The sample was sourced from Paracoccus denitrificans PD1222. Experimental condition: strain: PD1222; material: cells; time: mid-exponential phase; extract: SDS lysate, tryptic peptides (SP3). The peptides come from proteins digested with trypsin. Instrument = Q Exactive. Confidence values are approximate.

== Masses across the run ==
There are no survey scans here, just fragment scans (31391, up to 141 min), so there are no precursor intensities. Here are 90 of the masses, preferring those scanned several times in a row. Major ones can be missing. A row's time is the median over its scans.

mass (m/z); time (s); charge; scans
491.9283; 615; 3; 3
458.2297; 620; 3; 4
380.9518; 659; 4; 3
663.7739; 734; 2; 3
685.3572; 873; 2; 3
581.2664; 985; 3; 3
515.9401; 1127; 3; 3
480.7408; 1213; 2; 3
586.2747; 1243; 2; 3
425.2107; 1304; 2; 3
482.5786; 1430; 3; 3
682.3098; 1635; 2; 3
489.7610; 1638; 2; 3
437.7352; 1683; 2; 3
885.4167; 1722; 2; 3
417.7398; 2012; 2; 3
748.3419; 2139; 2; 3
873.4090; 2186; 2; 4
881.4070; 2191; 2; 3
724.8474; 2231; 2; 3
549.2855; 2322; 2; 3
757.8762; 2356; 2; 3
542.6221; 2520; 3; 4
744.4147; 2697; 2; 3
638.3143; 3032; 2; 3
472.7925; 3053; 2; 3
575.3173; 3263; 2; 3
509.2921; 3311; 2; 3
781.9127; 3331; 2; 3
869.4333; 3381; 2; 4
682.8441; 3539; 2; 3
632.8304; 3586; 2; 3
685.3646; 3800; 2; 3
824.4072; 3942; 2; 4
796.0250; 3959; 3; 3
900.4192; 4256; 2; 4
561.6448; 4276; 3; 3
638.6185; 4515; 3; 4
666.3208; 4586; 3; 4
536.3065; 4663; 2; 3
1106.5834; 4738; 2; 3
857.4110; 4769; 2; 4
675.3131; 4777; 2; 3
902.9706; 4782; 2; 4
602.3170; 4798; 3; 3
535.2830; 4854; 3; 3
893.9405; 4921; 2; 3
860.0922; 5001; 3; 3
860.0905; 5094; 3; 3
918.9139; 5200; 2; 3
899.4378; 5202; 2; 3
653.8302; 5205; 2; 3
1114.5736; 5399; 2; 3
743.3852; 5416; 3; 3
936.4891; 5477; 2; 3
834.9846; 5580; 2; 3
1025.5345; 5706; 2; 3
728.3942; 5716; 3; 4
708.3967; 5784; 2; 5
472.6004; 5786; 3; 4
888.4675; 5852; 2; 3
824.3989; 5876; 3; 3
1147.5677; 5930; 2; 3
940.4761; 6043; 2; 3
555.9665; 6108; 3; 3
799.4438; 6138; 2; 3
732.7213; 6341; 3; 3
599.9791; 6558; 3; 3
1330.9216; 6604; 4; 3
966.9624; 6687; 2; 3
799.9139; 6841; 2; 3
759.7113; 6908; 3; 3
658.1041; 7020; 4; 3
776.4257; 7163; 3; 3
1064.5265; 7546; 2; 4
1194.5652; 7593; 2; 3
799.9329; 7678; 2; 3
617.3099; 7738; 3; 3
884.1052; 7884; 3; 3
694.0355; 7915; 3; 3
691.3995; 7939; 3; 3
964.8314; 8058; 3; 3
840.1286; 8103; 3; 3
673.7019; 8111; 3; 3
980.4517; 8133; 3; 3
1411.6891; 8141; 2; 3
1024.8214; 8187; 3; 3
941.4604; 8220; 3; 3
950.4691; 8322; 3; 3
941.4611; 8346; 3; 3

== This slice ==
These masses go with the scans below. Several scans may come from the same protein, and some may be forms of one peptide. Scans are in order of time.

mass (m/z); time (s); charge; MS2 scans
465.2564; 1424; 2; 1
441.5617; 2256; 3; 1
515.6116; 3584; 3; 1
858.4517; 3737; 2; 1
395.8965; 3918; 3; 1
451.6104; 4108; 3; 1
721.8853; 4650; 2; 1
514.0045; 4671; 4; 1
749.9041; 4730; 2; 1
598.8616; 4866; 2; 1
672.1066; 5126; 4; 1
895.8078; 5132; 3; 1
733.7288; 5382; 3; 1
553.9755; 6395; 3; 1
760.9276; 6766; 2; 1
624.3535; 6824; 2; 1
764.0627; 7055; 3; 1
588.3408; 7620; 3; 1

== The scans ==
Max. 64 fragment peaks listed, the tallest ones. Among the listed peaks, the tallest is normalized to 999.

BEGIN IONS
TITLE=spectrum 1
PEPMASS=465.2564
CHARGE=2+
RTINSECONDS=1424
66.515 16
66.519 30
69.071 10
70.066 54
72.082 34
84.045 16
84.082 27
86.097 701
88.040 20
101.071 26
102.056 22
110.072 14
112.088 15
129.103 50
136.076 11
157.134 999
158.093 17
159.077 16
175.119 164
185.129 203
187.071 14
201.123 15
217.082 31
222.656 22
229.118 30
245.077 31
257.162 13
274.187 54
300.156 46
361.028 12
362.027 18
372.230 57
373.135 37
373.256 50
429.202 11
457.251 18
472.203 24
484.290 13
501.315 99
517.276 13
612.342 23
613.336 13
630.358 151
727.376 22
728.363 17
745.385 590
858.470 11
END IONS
Putative peptide: AIDEQVVR
Posterior probability: 0.99
From: GTPase HflX (hflX, A1B9J3)
Fragment ions: 72.082 is imm(V), 84.045 is imm(E-H2O), 86.097 is imm(L/I), 88.040 is imm(D), 101.071 is imm(Q), 102.056 is imm(E), 112.088 is imm(R-NH3), 157.134 is a2+, 158.093 is y1-NH3+, 175.119 is y1+, 185.129 is b2+, 201.123 is internal ID-CO, 217.082 is internal DE-CO, 229.118 is internal ID, 245.077 is internal DE, 257.162 is y2-NH3+, 274.187 is y2+, 300.156 is b3+, 373.135 is internal DEQ, 373.256 is y3+, 429.202 is b4+, 472.203 is internal DEQV, 484.290 is y4-NH3+, 501.315 is y4+, 612.342 is y5-H2O+, 613.336 is y5-NH3+, 630.358 is y5+, 727.376 is y6-H2O+, 728.363 is y6-NH3+, 745.385 is y6+, 858.470 is y7+

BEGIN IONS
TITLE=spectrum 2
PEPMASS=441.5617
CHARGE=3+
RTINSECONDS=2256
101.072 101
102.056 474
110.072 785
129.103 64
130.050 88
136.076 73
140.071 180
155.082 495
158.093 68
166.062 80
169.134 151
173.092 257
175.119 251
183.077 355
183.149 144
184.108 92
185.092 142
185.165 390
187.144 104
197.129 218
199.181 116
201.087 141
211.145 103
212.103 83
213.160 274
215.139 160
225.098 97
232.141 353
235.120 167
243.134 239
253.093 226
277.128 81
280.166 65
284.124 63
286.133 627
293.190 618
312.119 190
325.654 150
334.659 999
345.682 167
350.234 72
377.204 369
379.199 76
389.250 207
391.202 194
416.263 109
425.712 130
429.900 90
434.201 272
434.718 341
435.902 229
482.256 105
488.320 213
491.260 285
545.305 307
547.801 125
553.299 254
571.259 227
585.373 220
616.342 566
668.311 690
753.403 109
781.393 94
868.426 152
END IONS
Putative peptide: EAELVLPHSDGR
Posterior probability: 0.99
From: GTPase HflX (hflX, A1B9J3)
Fragment ions: 102.056 is a1+, 110.072 is imm(H), 158.093 is y1-NH3+, 173.092 is a2+, 175.119 is y1+, 183.077 is b2-H2O+, 183.149 is internal LP-CO, 185.165 is internal LV-CO, 201.087 is b2+, 211.145 is internal LP, 213.160 is internal LV, 215.139 is internal EL-CO, 225.098 is internal HS, 232.141 is y2+, 235.120 is internal PH, 243.134 is internal EL, 277.128 is y5-H2O++, 286.133 is y5++, 312.119 is b3-H2O+, 325.654 is y6-H2O++, 334.659 is y6++, 391.202 is y7++, 434.201 is y4+, 571.259 is y5+, 668.311 is y6+, 781.393 is y7+
Likely co-fragmented peptide: QTLIDHAEQIR (3+), giving 416.263 is y3+, 545.305 is y4+, 616.342 is y5+, 753.403 is y6+, 868.426 is y7+

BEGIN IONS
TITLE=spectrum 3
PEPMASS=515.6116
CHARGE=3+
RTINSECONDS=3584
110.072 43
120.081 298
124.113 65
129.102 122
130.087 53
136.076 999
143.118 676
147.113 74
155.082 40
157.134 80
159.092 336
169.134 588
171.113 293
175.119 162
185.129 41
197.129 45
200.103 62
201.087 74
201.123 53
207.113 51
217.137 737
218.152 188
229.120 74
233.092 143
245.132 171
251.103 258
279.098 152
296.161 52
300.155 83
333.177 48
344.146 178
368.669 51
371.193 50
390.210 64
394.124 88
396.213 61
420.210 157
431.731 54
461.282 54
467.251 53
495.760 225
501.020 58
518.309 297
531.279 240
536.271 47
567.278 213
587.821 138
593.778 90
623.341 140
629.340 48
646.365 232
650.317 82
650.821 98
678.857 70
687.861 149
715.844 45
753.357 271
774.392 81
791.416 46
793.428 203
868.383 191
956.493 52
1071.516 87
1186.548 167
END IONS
Putative peptide: GIEALAGAAPSEFRR
Posterior probability: 0.99
From: Squalene/phytoene synthase (Pden_4061, A1B9D3)
Fragment ions: 120.081 is imm(F), 143.118 is a2+, 171.113 is b2+, 175.119 is y1+, 200.103 is internal AGA, 300.155 is b3+, 371.193 is b4+, 396.213 is y6++, 431.731 is y7++, 467.251 is y8++, 495.760 is y9++, 531.279 is y10++, 587.821 is y11++, 623.341 is y12++, 678.857 is y13-H2O++, 687.861 is y13++, 774.392 is y6-NH3+, 791.416 is y6+
Likely co-fragmented peptide: IMIDDYFQGGTRK (3+), giving 147.113 is y1+, 245.132 is b2+, 461.282 is y4+, 518.309 is y5+, 646.365 is y6+, 793.428 is y7+, 956.493 is y8+, 1071.516 is y9+, 1186.548 is y10+

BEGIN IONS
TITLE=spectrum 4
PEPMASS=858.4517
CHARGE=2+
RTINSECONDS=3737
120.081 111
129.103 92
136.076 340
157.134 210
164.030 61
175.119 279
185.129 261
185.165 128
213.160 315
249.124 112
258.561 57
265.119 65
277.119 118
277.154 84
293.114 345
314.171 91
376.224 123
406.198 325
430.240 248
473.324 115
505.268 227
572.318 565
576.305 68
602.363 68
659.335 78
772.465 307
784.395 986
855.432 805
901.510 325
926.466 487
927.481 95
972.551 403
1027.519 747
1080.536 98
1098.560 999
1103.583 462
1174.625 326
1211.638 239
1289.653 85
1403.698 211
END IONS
Putative peptide: VLYEIATAAPDAAPSAR
Posterior probability: 0.99
From: Transcriptional regulator, MarR family (Pden_4525, A1BAP5)
Fragment ions: 136.076 is imm(Y), 175.119 is y1+, 185.165 is a2+, 213.160 is b2+, 265.119 is internal YE-CO, 277.154 is internal LY, 293.114 is internal YE, 376.224 is b3+, 406.198 is internal LYE, 430.240 is y4+, 505.268 is b4+, 572.318 is y6+, 784.395 is y8+, 855.432 is y9+, 926.466 is y10+, 1027.519 is y11+, 1080.536 is y12-H2O+, 1098.560 is y12+, 1211.638 is y13+
Likely co-fragmented peptide: ALENDAMAEAVEGIKR (2+), giving 185.129 is b2+, 314.171 is b3+, 602.363 is y5+, 772.465 is y7+, 901.510 is y8+, 972.551 is y9+, 1103.583 is y10+, 1174.625 is y11+, 1289.653 is y12+, 1403.698 is y13+

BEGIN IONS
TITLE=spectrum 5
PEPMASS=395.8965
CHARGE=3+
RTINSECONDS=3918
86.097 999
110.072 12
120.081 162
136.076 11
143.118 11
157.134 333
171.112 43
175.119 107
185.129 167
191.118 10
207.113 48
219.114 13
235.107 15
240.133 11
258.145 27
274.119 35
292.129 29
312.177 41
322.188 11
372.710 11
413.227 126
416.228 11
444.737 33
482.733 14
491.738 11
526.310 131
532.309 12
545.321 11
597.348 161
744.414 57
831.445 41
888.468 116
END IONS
Putative peptide: LALGSFALTHR
Posterior probability: 0.99
From: Squalene/phytoene synthase (Pden_4061, A1B9D3)
Fragment ions: 86.097 is imm(L/I), 110.072 is imm(H), 120.081 is imm(F), 143.118 is internal LG-CO, 157.134 is a2+, 171.112 is internal LG, 175.119 is y1+, 185.129 is b2+, 191.118 is internal FA-CO, 207.113 is y3++, 219.114 is internal FA, 235.107 is internal SF, 240.133 is internal LGS-H2O, 258.145 is internal LGS, 274.119 is internal GSF-H2O, 292.129 is internal GSF, 312.177 is y2+, 372.710 is y6++, 413.227 is y3+, 416.228 is y7++, 444.737 is y8++, 526.310 is y4+, 597.348 is y5+, 744.414 is y6+, 831.445 is y7+, 888.468 is y8+

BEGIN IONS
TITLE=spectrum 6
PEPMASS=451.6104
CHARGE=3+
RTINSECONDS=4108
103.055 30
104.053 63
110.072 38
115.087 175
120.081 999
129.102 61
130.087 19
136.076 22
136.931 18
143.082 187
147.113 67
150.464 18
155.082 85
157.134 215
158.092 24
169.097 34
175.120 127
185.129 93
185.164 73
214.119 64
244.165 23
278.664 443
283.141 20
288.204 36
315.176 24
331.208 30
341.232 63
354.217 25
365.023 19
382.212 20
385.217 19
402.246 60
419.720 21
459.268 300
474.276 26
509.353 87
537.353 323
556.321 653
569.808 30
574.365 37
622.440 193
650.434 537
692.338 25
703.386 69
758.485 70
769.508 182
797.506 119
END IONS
Putative peptide: RLAPVLFPGAGVR
Posterior probability: 0.99
From: Squalene/phytoene synthase (Pden_4061, A1B9D3)
Fragment ions: 120.081 is imm(F), 155.082 is internal PG, 157.134 is internal LA-CO, 158.092 is y1-NH3+, 169.097 is internal AP, 175.120 is y1+, 185.129 is internal LA, 278.664 is y6++, 283.141 is internal PGAG, 331.208 is y3+, 341.232 is b3+, 382.212 is internal PGAGV, 385.217 is y4-NH3+, 402.246 is y4+, 459.268 is y5+, 509.353 is a5+, 537.353 is b5+, 556.321 is y6+, 622.440 is a6+, 650.434 is b6+, 703.386 is y7+, 769.508 is a7+, 797.506 is b7+

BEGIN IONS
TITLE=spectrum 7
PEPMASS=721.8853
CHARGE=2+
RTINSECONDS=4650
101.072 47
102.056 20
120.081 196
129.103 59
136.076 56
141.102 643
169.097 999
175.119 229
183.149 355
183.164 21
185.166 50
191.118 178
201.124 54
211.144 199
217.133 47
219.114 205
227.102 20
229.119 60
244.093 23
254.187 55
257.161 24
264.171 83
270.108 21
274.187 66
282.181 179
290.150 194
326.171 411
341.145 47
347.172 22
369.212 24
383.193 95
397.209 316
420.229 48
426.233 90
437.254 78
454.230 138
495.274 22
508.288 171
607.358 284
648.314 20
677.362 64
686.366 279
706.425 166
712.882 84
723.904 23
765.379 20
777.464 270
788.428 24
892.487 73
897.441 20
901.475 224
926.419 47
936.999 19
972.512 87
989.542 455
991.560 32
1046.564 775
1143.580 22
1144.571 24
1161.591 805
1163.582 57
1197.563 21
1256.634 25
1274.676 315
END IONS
Putative peptide: APLDGPDAVVAYVR
Posterior probability: 0.99
From: Squalene/phytoene synthase (Pden_4061, A1B9D3)
Fragment ions: 136.076 is imm(Y), 141.102 is a2+, 169.097 is b2+, 175.119 is y1+, 183.149 is internal PL-CO, 201.124 is internal LD-CO, 211.144 is internal PL, 229.119 is internal LD, 254.187 is a3+, 257.161 is y2-NH3+, 264.171 is b3-H2O+, 270.108 is internal DGP, 274.187 is y2+, 282.181 is b3+, 326.171 is internal PLD, 341.145 is internal GPDA, 369.212 is a4+, 383.193 is internal PLDG, 397.209 is b4+, 426.233 is a5+, 437.254 is y3+, 454.230 is b5+, 495.274 is y9++, 508.288 is y4+, 607.358 is y5+, 677.362 is y13-H2O++, 686.366 is y13++, 706.425 is y6+, 712.882 is precursor-H2O++, 777.464 is y7+, 892.487 is y8+, 972.512 is y9-NH3+, 989.542 is y9+, 1046.564 is y10+, 1143.580 is y11-H2O+, 1144.571 is y11-NH3+, 1161.591 is y11+, 1274.676 is y12+

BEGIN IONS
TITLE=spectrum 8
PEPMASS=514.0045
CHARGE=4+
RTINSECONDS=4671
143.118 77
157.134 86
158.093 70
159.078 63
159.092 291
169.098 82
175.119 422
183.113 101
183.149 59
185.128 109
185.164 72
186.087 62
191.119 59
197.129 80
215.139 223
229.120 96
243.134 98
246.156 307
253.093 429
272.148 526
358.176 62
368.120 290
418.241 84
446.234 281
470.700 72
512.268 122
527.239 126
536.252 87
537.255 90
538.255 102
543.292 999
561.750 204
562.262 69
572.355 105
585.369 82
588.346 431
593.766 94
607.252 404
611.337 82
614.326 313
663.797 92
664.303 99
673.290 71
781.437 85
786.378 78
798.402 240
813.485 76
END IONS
Putative peptide: DHDPDRFGIC[Carbamidomethyl]LLAPAEAR
Posterior probability: 0.99
From: Squalene/phytoene synthase (Pden_4061, A1B9D3)
Fragment ions: 157.134 is internal LA-CO, 158.093 is y1-NH3+, 169.098 is internal AP, 175.119 is y1+, 185.128 is internal LA, 246.156 is y2+, 253.093 is b2+, 272.148 is y5++, 358.176 is y3-NH3+, 368.120 is b3+, 446.234 is y4+, 470.700 is b8++, 527.239 is b9++, 543.292 is y5+, 607.252 is b10++, 614.326 is y6+, 663.797 is b11++, 664.303 is b11++ M+1

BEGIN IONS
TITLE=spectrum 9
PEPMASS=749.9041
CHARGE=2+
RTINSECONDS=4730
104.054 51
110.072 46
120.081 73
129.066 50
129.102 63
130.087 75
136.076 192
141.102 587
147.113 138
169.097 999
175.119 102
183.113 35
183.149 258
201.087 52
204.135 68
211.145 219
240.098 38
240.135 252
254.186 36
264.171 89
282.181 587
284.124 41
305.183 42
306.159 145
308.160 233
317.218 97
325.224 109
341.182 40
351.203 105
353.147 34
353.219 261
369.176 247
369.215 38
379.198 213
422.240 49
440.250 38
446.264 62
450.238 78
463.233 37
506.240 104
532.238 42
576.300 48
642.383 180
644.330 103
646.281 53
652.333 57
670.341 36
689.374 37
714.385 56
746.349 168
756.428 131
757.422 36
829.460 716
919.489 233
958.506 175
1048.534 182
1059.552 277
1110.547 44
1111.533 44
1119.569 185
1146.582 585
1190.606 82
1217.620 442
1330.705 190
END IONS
Putative peptide: APLASTEPLIAEMR
Posterior probability: 0.99
From: Squalene/phytoene synthase (Pden_4061, A1B9D3)
Fragment ions: 104.054 is imm(M), 141.102 is a2+, 169.097 is b2+, 175.119 is y1+, 183.149 is internal PL-CO, 201.087 is internal AE, 211.145 is internal PL, 254.186 is a3+, 264.171 is b3-H2O+, 282.181 is b3+, 306.159 is y2+, 325.224 is a4+, 353.219 is b4+, 369.215 is internal PLAS, 422.240 is b5-H2O+, 440.250 is b5+, 506.240 is y4+, 652.333 is b7-H2O+, 670.341 is b7+, 714.385 is y13++, 829.460 is y7+, 958.506 is y8+, 1059.552 is y9+, 1146.582 is y10+, 1217.620 is y11+, 1330.705 is y12+

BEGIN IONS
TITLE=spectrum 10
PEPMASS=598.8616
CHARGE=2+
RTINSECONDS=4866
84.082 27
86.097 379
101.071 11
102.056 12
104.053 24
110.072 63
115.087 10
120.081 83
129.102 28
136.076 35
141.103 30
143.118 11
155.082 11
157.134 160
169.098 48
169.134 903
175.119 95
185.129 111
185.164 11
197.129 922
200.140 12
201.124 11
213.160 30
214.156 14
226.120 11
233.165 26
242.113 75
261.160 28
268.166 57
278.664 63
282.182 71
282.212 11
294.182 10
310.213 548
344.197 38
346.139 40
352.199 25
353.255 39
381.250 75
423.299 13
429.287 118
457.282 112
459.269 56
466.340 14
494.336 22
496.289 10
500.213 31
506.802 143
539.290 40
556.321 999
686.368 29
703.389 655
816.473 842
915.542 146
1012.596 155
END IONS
Compared with scan 6, this peptide measures about 156.10 Da lighter. Recurring here: that scan's y1+, y5+, y6+, y6++ and y7+. Moved by the same mass: that scan's b3+ to 185.129 (b2+ here), b5+ to 381.250 (b4+ here), b6+ to 494.336 (b5+ here).
Putative peptide: LAPVLFPGAGVR
Posterior probability: 0.99
From: Squalene/phytoene synthase (Pden_4061, A1B9D3)
Fragment ions: 86.097 is imm(L/I), 120.081 is imm(F), 141.103 is internal AP-CO, 155.082 is internal PG, 157.134 is a2+, 169.098 is internal AP, 169.134 is internal PV-CO, 175.119 is y1+, 185.129 is b2+, 185.164 is internal VL-CO, 197.129 is internal PV, 213.160 is internal VL, 226.120 is internal PGA, 233.165 is internal LF-CO, 261.160 is internal LF, 268.166 is internal APV, 278.664 is y6++, 282.182 is b3+, 310.213 is internal PVL, 352.199 is y7++, 353.255 is a4+, 381.250 is b4+, 457.282 is internal PVLF, 459.269 is y5+, 466.340 is a5+, 494.336 is b5+, 506.802 is y10++, 539.290 is y6-NH3+, 556.321 is y6+, 686.368 is y7-NH3+, 703.389 is y7+, 816.473 is y8+, 915.542 is y9+, 1012.596 is y10+

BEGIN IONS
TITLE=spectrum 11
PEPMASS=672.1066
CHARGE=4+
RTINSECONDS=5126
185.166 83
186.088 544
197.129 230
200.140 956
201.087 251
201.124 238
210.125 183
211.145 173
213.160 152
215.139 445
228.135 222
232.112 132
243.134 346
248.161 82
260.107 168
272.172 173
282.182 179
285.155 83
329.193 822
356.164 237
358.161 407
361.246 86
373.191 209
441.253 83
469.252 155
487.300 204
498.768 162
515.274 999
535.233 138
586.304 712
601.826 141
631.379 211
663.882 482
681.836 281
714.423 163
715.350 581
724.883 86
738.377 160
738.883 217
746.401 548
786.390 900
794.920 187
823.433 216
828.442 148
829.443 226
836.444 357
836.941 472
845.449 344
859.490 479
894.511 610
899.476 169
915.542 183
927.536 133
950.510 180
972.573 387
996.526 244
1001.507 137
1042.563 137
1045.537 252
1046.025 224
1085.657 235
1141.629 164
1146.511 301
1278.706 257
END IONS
Putative peptide: LEDIGAGKPQSHELLTPLAEAWGPR
Posterior probability: 0.99
From: Squalene/phytoene synthase (Pden_4061, A1B9D3)
Fragment ions: 186.088 is internal GAG, 201.087 is internal AE, 211.145 is internal PL, 215.139 is a2+, 243.134 is b2+, 272.172 is y2+, 282.182 is internal PLA, 329.193 is y3+, 358.161 is b3+, 498.768 is y9++, 515.274 is y4+, 586.304 is y5+, 681.836 is b13++, 715.350 is y6+, 738.377 is b14++, 738.883 is b14++ M+1, 786.390 is y7+, 794.920 is b15++, 836.444 is b16-H2O++, 836.941 is b16-NH3++, 845.449 is b16++, 899.476 is y8+, 950.510 is b18++, 996.526 is y9+
Likely co-fragmented peptide: QVPVTVLHVDNVQVIAQR (3+), giving 228.135 is b2+, 487.300 is y4+, 714.423 is y6+, 927.536 is y8+, 1042.563 is y9+, 1141.629 is y10+

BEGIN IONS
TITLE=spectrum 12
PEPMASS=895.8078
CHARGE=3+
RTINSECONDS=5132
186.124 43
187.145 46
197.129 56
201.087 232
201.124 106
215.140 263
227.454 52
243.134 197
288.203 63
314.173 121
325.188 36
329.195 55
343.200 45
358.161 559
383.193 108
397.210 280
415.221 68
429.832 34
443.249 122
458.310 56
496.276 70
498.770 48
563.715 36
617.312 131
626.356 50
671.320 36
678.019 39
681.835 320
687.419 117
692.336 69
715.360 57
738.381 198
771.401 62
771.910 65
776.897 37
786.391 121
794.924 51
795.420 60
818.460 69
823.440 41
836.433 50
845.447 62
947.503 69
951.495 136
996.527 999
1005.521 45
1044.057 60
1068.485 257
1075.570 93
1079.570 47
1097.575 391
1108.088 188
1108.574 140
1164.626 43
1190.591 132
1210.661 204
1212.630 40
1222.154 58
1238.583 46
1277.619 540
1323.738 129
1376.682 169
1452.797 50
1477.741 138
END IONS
Same neutral mass as scan 11, in a different charge state and at about the same time. Shared peaks include that scan's b14++, b15++, b16++, y3+, y6+, y7+, y9+ and y9++.
Putative peptide: LEDIGAGKPQSHELLTPLAEAWGPR
Posterior probability: 0.99
From: Squalene/phytoene synthase (Pden_4061, A1B9D3)
Fragment ions: 186.124 is internal GK, 215.140 is a2+, 243.134 is b2+, 329.195 is y3+, 358.161 is b3+, 498.770 is y9++, 617.312 is b12++, 681.835 is b13++, 692.336 is internal PQSHEL, 715.360 is y6+, 738.381 is b14++, 786.391 is y7+, 794.924 is b15++, 795.420 is y14++, 836.433 is b16-H2O++, 845.447 is b16++, 951.495 is y17++, 996.527 is y9+, 1044.057 is y19++, 1079.570 is y20++, 1097.575 is y10+, 1108.088 is y21++, 1164.626 is y22++, 1210.661 is y11+, 1222.154 is y23++, 1323.738 is y12+, 1452.797 is y13+
Likely co-fragmented peptide: AEITVSDQEMTQAVLR (2+), giving 201.087 is b2+, 288.203 is y2+, 314.173 is b3+, 415.221 is b4+, 458.310 is y4+, 687.419 is y6+, 818.460 is y7+, 947.503 is y8+, 1190.591 is y10+, 1277.619 is y11+, 1376.682 is y12+, 1477.741 is y13+

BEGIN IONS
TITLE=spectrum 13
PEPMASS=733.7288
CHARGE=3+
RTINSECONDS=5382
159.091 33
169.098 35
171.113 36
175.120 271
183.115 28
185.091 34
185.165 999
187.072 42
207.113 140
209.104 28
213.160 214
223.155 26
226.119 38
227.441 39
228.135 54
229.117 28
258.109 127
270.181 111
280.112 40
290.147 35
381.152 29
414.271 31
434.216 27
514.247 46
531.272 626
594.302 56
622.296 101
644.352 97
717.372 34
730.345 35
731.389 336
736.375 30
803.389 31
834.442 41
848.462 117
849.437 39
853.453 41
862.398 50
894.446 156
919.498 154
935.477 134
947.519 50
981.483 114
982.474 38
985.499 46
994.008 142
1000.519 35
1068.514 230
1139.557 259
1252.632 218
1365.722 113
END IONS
Putative peptide: LVGALNEHLLASSYSLPQMR
Posterior probability: 0.90
From: Transcriptional regulator, MarR family (Pden_4525, A1BAP5)
Fragment ions: 175.120 is y1+, 185.165 is a2+, 213.160 is b2+, 226.119 is internal PQ, 228.135 is internal LN, 270.181 is b3+, 381.152 is internal NEH, 434.216 is y3+, 514.247 is y4-NH3+, 531.272 is y4+, 644.352 is y5+, 731.389 is y6+, 834.442 is b8+, 894.446 is y7+, 947.519 is b9+, 981.483 is y8+, 985.499 is y18-NH3++, 994.008 is y18++, 1068.514 is y9+, 1139.557 is y10+, 1252.632 is y11+, 1365.722 is y12+

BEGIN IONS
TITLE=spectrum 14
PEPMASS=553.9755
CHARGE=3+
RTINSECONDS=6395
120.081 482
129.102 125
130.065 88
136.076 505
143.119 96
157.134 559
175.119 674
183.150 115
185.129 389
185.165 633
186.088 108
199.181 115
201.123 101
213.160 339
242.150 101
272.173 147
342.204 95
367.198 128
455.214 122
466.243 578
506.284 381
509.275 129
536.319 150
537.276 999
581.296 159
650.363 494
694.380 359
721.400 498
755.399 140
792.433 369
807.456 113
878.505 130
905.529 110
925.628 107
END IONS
Putative peptide: EGVLQVELAALAYQR
Posterior probability: 0.99
From: GTPase HflX (hflX, A1B9J3)
Fragment ions: 136.076 is imm(Y), 157.134 is internal LA-CO, 175.119 is y1+, 185.129 is internal LA, 185.165 is internal VL-CO, 213.160 is internal VL, 242.150 is internal LQ, 342.204 is internal VEL, 466.243 is y3+, 509.275 is b5-H2O+, 537.276 is y4+, 650.363 is y5+, 721.400 is y6+, 755.399 is b7+, 792.433 is y7+, 905.529 is y8+

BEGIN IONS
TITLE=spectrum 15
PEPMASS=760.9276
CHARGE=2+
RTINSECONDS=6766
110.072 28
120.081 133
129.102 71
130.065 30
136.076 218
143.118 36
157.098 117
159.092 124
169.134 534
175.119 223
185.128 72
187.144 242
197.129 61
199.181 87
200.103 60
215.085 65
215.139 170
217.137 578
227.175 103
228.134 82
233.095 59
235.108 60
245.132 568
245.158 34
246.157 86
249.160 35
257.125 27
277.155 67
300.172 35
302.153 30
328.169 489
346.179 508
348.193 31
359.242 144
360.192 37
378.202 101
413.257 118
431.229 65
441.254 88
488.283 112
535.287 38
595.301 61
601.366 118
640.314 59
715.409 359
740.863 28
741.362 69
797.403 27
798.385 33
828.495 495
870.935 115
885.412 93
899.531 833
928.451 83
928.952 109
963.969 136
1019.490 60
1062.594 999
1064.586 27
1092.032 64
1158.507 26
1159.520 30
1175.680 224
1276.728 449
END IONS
Putative peptide: LMTLYALNLELAR
Posterior probability: 0.99
From: Squalene/phytoene synthase (Pden_4061, A1B9D3)
Fragment ions: 136.076 is imm(Y), 175.119 is y1+, 185.128 is internal AL, 187.144 is internal TL-CO, 197.129 is internal TL-H2O, 215.085 is internal MT-H2O, 215.139 is internal TL, 217.137 is a2+, 228.134 is internal LN, 233.095 is internal MT, 235.108 is internal YA, 245.132 is b2+, 246.157 is y2+, 249.160 is internal LY-CO, 277.155 is internal LY, 328.169 is b3-H2O+, 346.179 is b3+, 348.193 is internal LYA, 359.242 is y3+, 360.192 is internal TLY-H2O, 378.202 is internal TLY, 441.254 is b4-H2O+, 488.283 is y4+, 601.366 is y5+, 715.409 is y6+, 828.495 is y7+, 899.531 is y8+, 1062.594 is y9+, 1175.680 is y10+, 1276.728 is y11+

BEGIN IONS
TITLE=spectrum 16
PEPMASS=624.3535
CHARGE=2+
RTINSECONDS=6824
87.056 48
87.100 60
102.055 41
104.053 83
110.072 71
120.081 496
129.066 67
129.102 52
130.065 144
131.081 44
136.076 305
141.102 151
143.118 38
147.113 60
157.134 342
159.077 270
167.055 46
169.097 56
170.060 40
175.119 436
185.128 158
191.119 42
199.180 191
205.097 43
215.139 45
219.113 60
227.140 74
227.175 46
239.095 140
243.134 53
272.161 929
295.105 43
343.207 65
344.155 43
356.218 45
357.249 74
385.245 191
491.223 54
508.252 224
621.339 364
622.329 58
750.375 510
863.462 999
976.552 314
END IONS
Putative peptide: TGLILEIFADR
Posterior probability: 0.99
From: GTPase HflX (hflX, A1B9J3)
Fragment ions: 102.055 is imm(E), 120.081 is imm(F), 131.081 is a2+, 159.077 is b2+, 175.119 is y1+, 191.119 is internal FA-CO, 199.180 is internal LI-CO, 215.139 is internal LE-CO, 219.113 is internal FA, 227.175 is internal LI, 243.134 is internal LE, 272.161 is b3+, 344.155 is y3-NH3+, 356.218 is internal ILE, 357.249 is a4+, 385.245 is b4+, 491.223 is y4-NH3+, 508.252 is y4+, 621.339 is y5+, 750.375 is y6+, 863.462 is y7+, 976.552 is y8+

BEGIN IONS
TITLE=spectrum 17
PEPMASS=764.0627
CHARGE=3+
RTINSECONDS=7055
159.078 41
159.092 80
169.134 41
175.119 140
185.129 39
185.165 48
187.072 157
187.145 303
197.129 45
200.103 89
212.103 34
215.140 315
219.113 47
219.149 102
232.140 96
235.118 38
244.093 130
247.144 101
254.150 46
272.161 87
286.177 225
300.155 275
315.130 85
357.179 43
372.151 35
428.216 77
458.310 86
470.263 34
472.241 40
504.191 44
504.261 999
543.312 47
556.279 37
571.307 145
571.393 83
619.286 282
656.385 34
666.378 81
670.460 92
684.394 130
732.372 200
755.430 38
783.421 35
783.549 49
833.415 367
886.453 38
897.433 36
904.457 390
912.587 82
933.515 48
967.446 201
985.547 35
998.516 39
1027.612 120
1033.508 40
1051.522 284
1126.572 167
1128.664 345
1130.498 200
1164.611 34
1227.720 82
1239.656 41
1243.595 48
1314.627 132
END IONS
Putative peptide: LTGAEVLAQDQLFATLDPTMR
Posterior probability: 0.99
From: GTPase HflX (hflX, A1B9J3)
Fragment ions: 159.078 is internal TG, 175.119 is y1+, 185.129 is internal LA, 187.145 is a2+, 197.129 is b2-H2O+, 200.103 is internal AQ, 215.140 is b2+, 219.113 is internal FA, 244.093 is internal QD, 254.150 is b3-H2O+, 272.161 is b3+, 286.177 is internal ATL, 315.130 is internal AQD, 357.179 is internal DQL, 372.151 is internal QDQ, 428.216 is internal LAQD, 472.241 is b5+, 504.261 is y4+, 543.312 is a6+, 571.307 is b6+, 619.286 is y5+, 666.378 is b7-H2O+, 684.394 is b7+, 732.372 is y6+, 755.430 is b8+, 833.415 is y7+, 886.453 is y8-H2O+, 904.457 is y8+, 998.516 is b10+, 1033.508 is y9-H2O+, 1051.522 is y9+, 1126.572 is b11+, 1164.611 is y10+, 1239.656 is b12+
Likely co-fragmented peptide: GELVTDEIVIGLIR (2+), giving 187.072 is b2+, 300.155 is b3+, 458.310 is y4+, 571.393 is y5+, 670.460 is y6+, 783.549 is y7+, 912.587 is y8+, 1027.612 is y9+, 1128.664 is y10+

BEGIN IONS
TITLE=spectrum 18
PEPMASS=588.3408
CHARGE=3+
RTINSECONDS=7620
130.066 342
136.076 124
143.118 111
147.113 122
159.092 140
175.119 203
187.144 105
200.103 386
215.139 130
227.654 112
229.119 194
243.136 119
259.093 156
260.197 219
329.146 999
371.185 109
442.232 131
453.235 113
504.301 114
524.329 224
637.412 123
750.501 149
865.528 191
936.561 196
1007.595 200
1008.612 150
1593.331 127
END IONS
Putative peptide: ATLEEVLAADLILHVR
Posterior probability: 0.90
From: GTPase HflX (hflX, A1B9J3)
Fragment ions: 175.119 is y1+, 504.301 is y9++, 524.329 is y4+, 637.412 is y5+, 750.501 is y6+, 865.528 is y7+, 936.561 is y8+, 1007.595 is y9+

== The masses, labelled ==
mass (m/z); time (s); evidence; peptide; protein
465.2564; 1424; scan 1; AIDEQVVR; hflX
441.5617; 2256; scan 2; EAELVLPHSDGR; hflX
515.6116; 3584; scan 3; GIEALAGAAPSEFRR; Squalene/phytoene synthase (A1B9D3)
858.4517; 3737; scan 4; VLYEIATAAPDAAPSAR; Transcriptional regulator, MarR family (A1BAP5)
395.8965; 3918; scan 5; LALGSFALTHR; Squalene/phytoene synthase (A1B9D3)
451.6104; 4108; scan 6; RLAPVLFPGAGVR; Squalene/phytoene synthase (A1B9D3)
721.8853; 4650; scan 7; APLDGPDAVVAYVR; Squalene/phytoene synthase (A1B9D3)
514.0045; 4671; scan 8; DHDPDRFGIC[Carbamidomethyl]LLAPAEAR; Squalene/phytoene synthase (A1B9D3)
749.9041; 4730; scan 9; APLASTEPLIAEMR; Squalene/phytoene synthase (A1B9D3)
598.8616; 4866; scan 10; LAPVLFPGAGVR; Squalene/phytoene synthase (A1B9D3)
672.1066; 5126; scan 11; LEDIGAGKPQSHELLTPLAEAWGPR; Squalene/phytoene synthase (A1B9D3)
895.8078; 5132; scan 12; LEDIGAGKPQSHELLTPLAEAWGPR; Squalene/phytoene synthase (A1B9D3)
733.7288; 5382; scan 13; LVGALNEHLLASSYSLPQMR; Transcriptional regulator, MarR family (A1BAP5)
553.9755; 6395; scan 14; EGVLQVELAALAYQR; hflX
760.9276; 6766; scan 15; LMTLYALNLELAR; Squalene/phytoene synthase (A1B9D3)
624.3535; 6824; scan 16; TGLILEIFADR; hflX
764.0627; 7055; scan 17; LTGAEVLAQDQLFATLDPTMR; hflX
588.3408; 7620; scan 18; ATLEEVLAADLILHVR; hflX

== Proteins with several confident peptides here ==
- Scans 1, 2, 14, 16, 17 and 18: 6 peptides of GTPase HflX (hflX, A1B9J3). These scans cover residues 116-126, 131-145, 179-186, 230-250, 282-297 and 386-397 of its 435 residues.
- Scans 3, 5, 6, 7, 8, 9, 10, 11, 12 and 15: 9 peptides of Squalene/phytoene synthase (Pden_4061, A1B9D3). These scans cover residues 12-29, 32-58, 66-90, 108-121, 221-233, 242-256 and 258-268 of its 271 residues.
- Scans 4 and 13: 2 peptides of Transcriptional regulator, MarR family (Pden_4525, A1BAP5). These scans cover residues 27-63 of its 315 residues.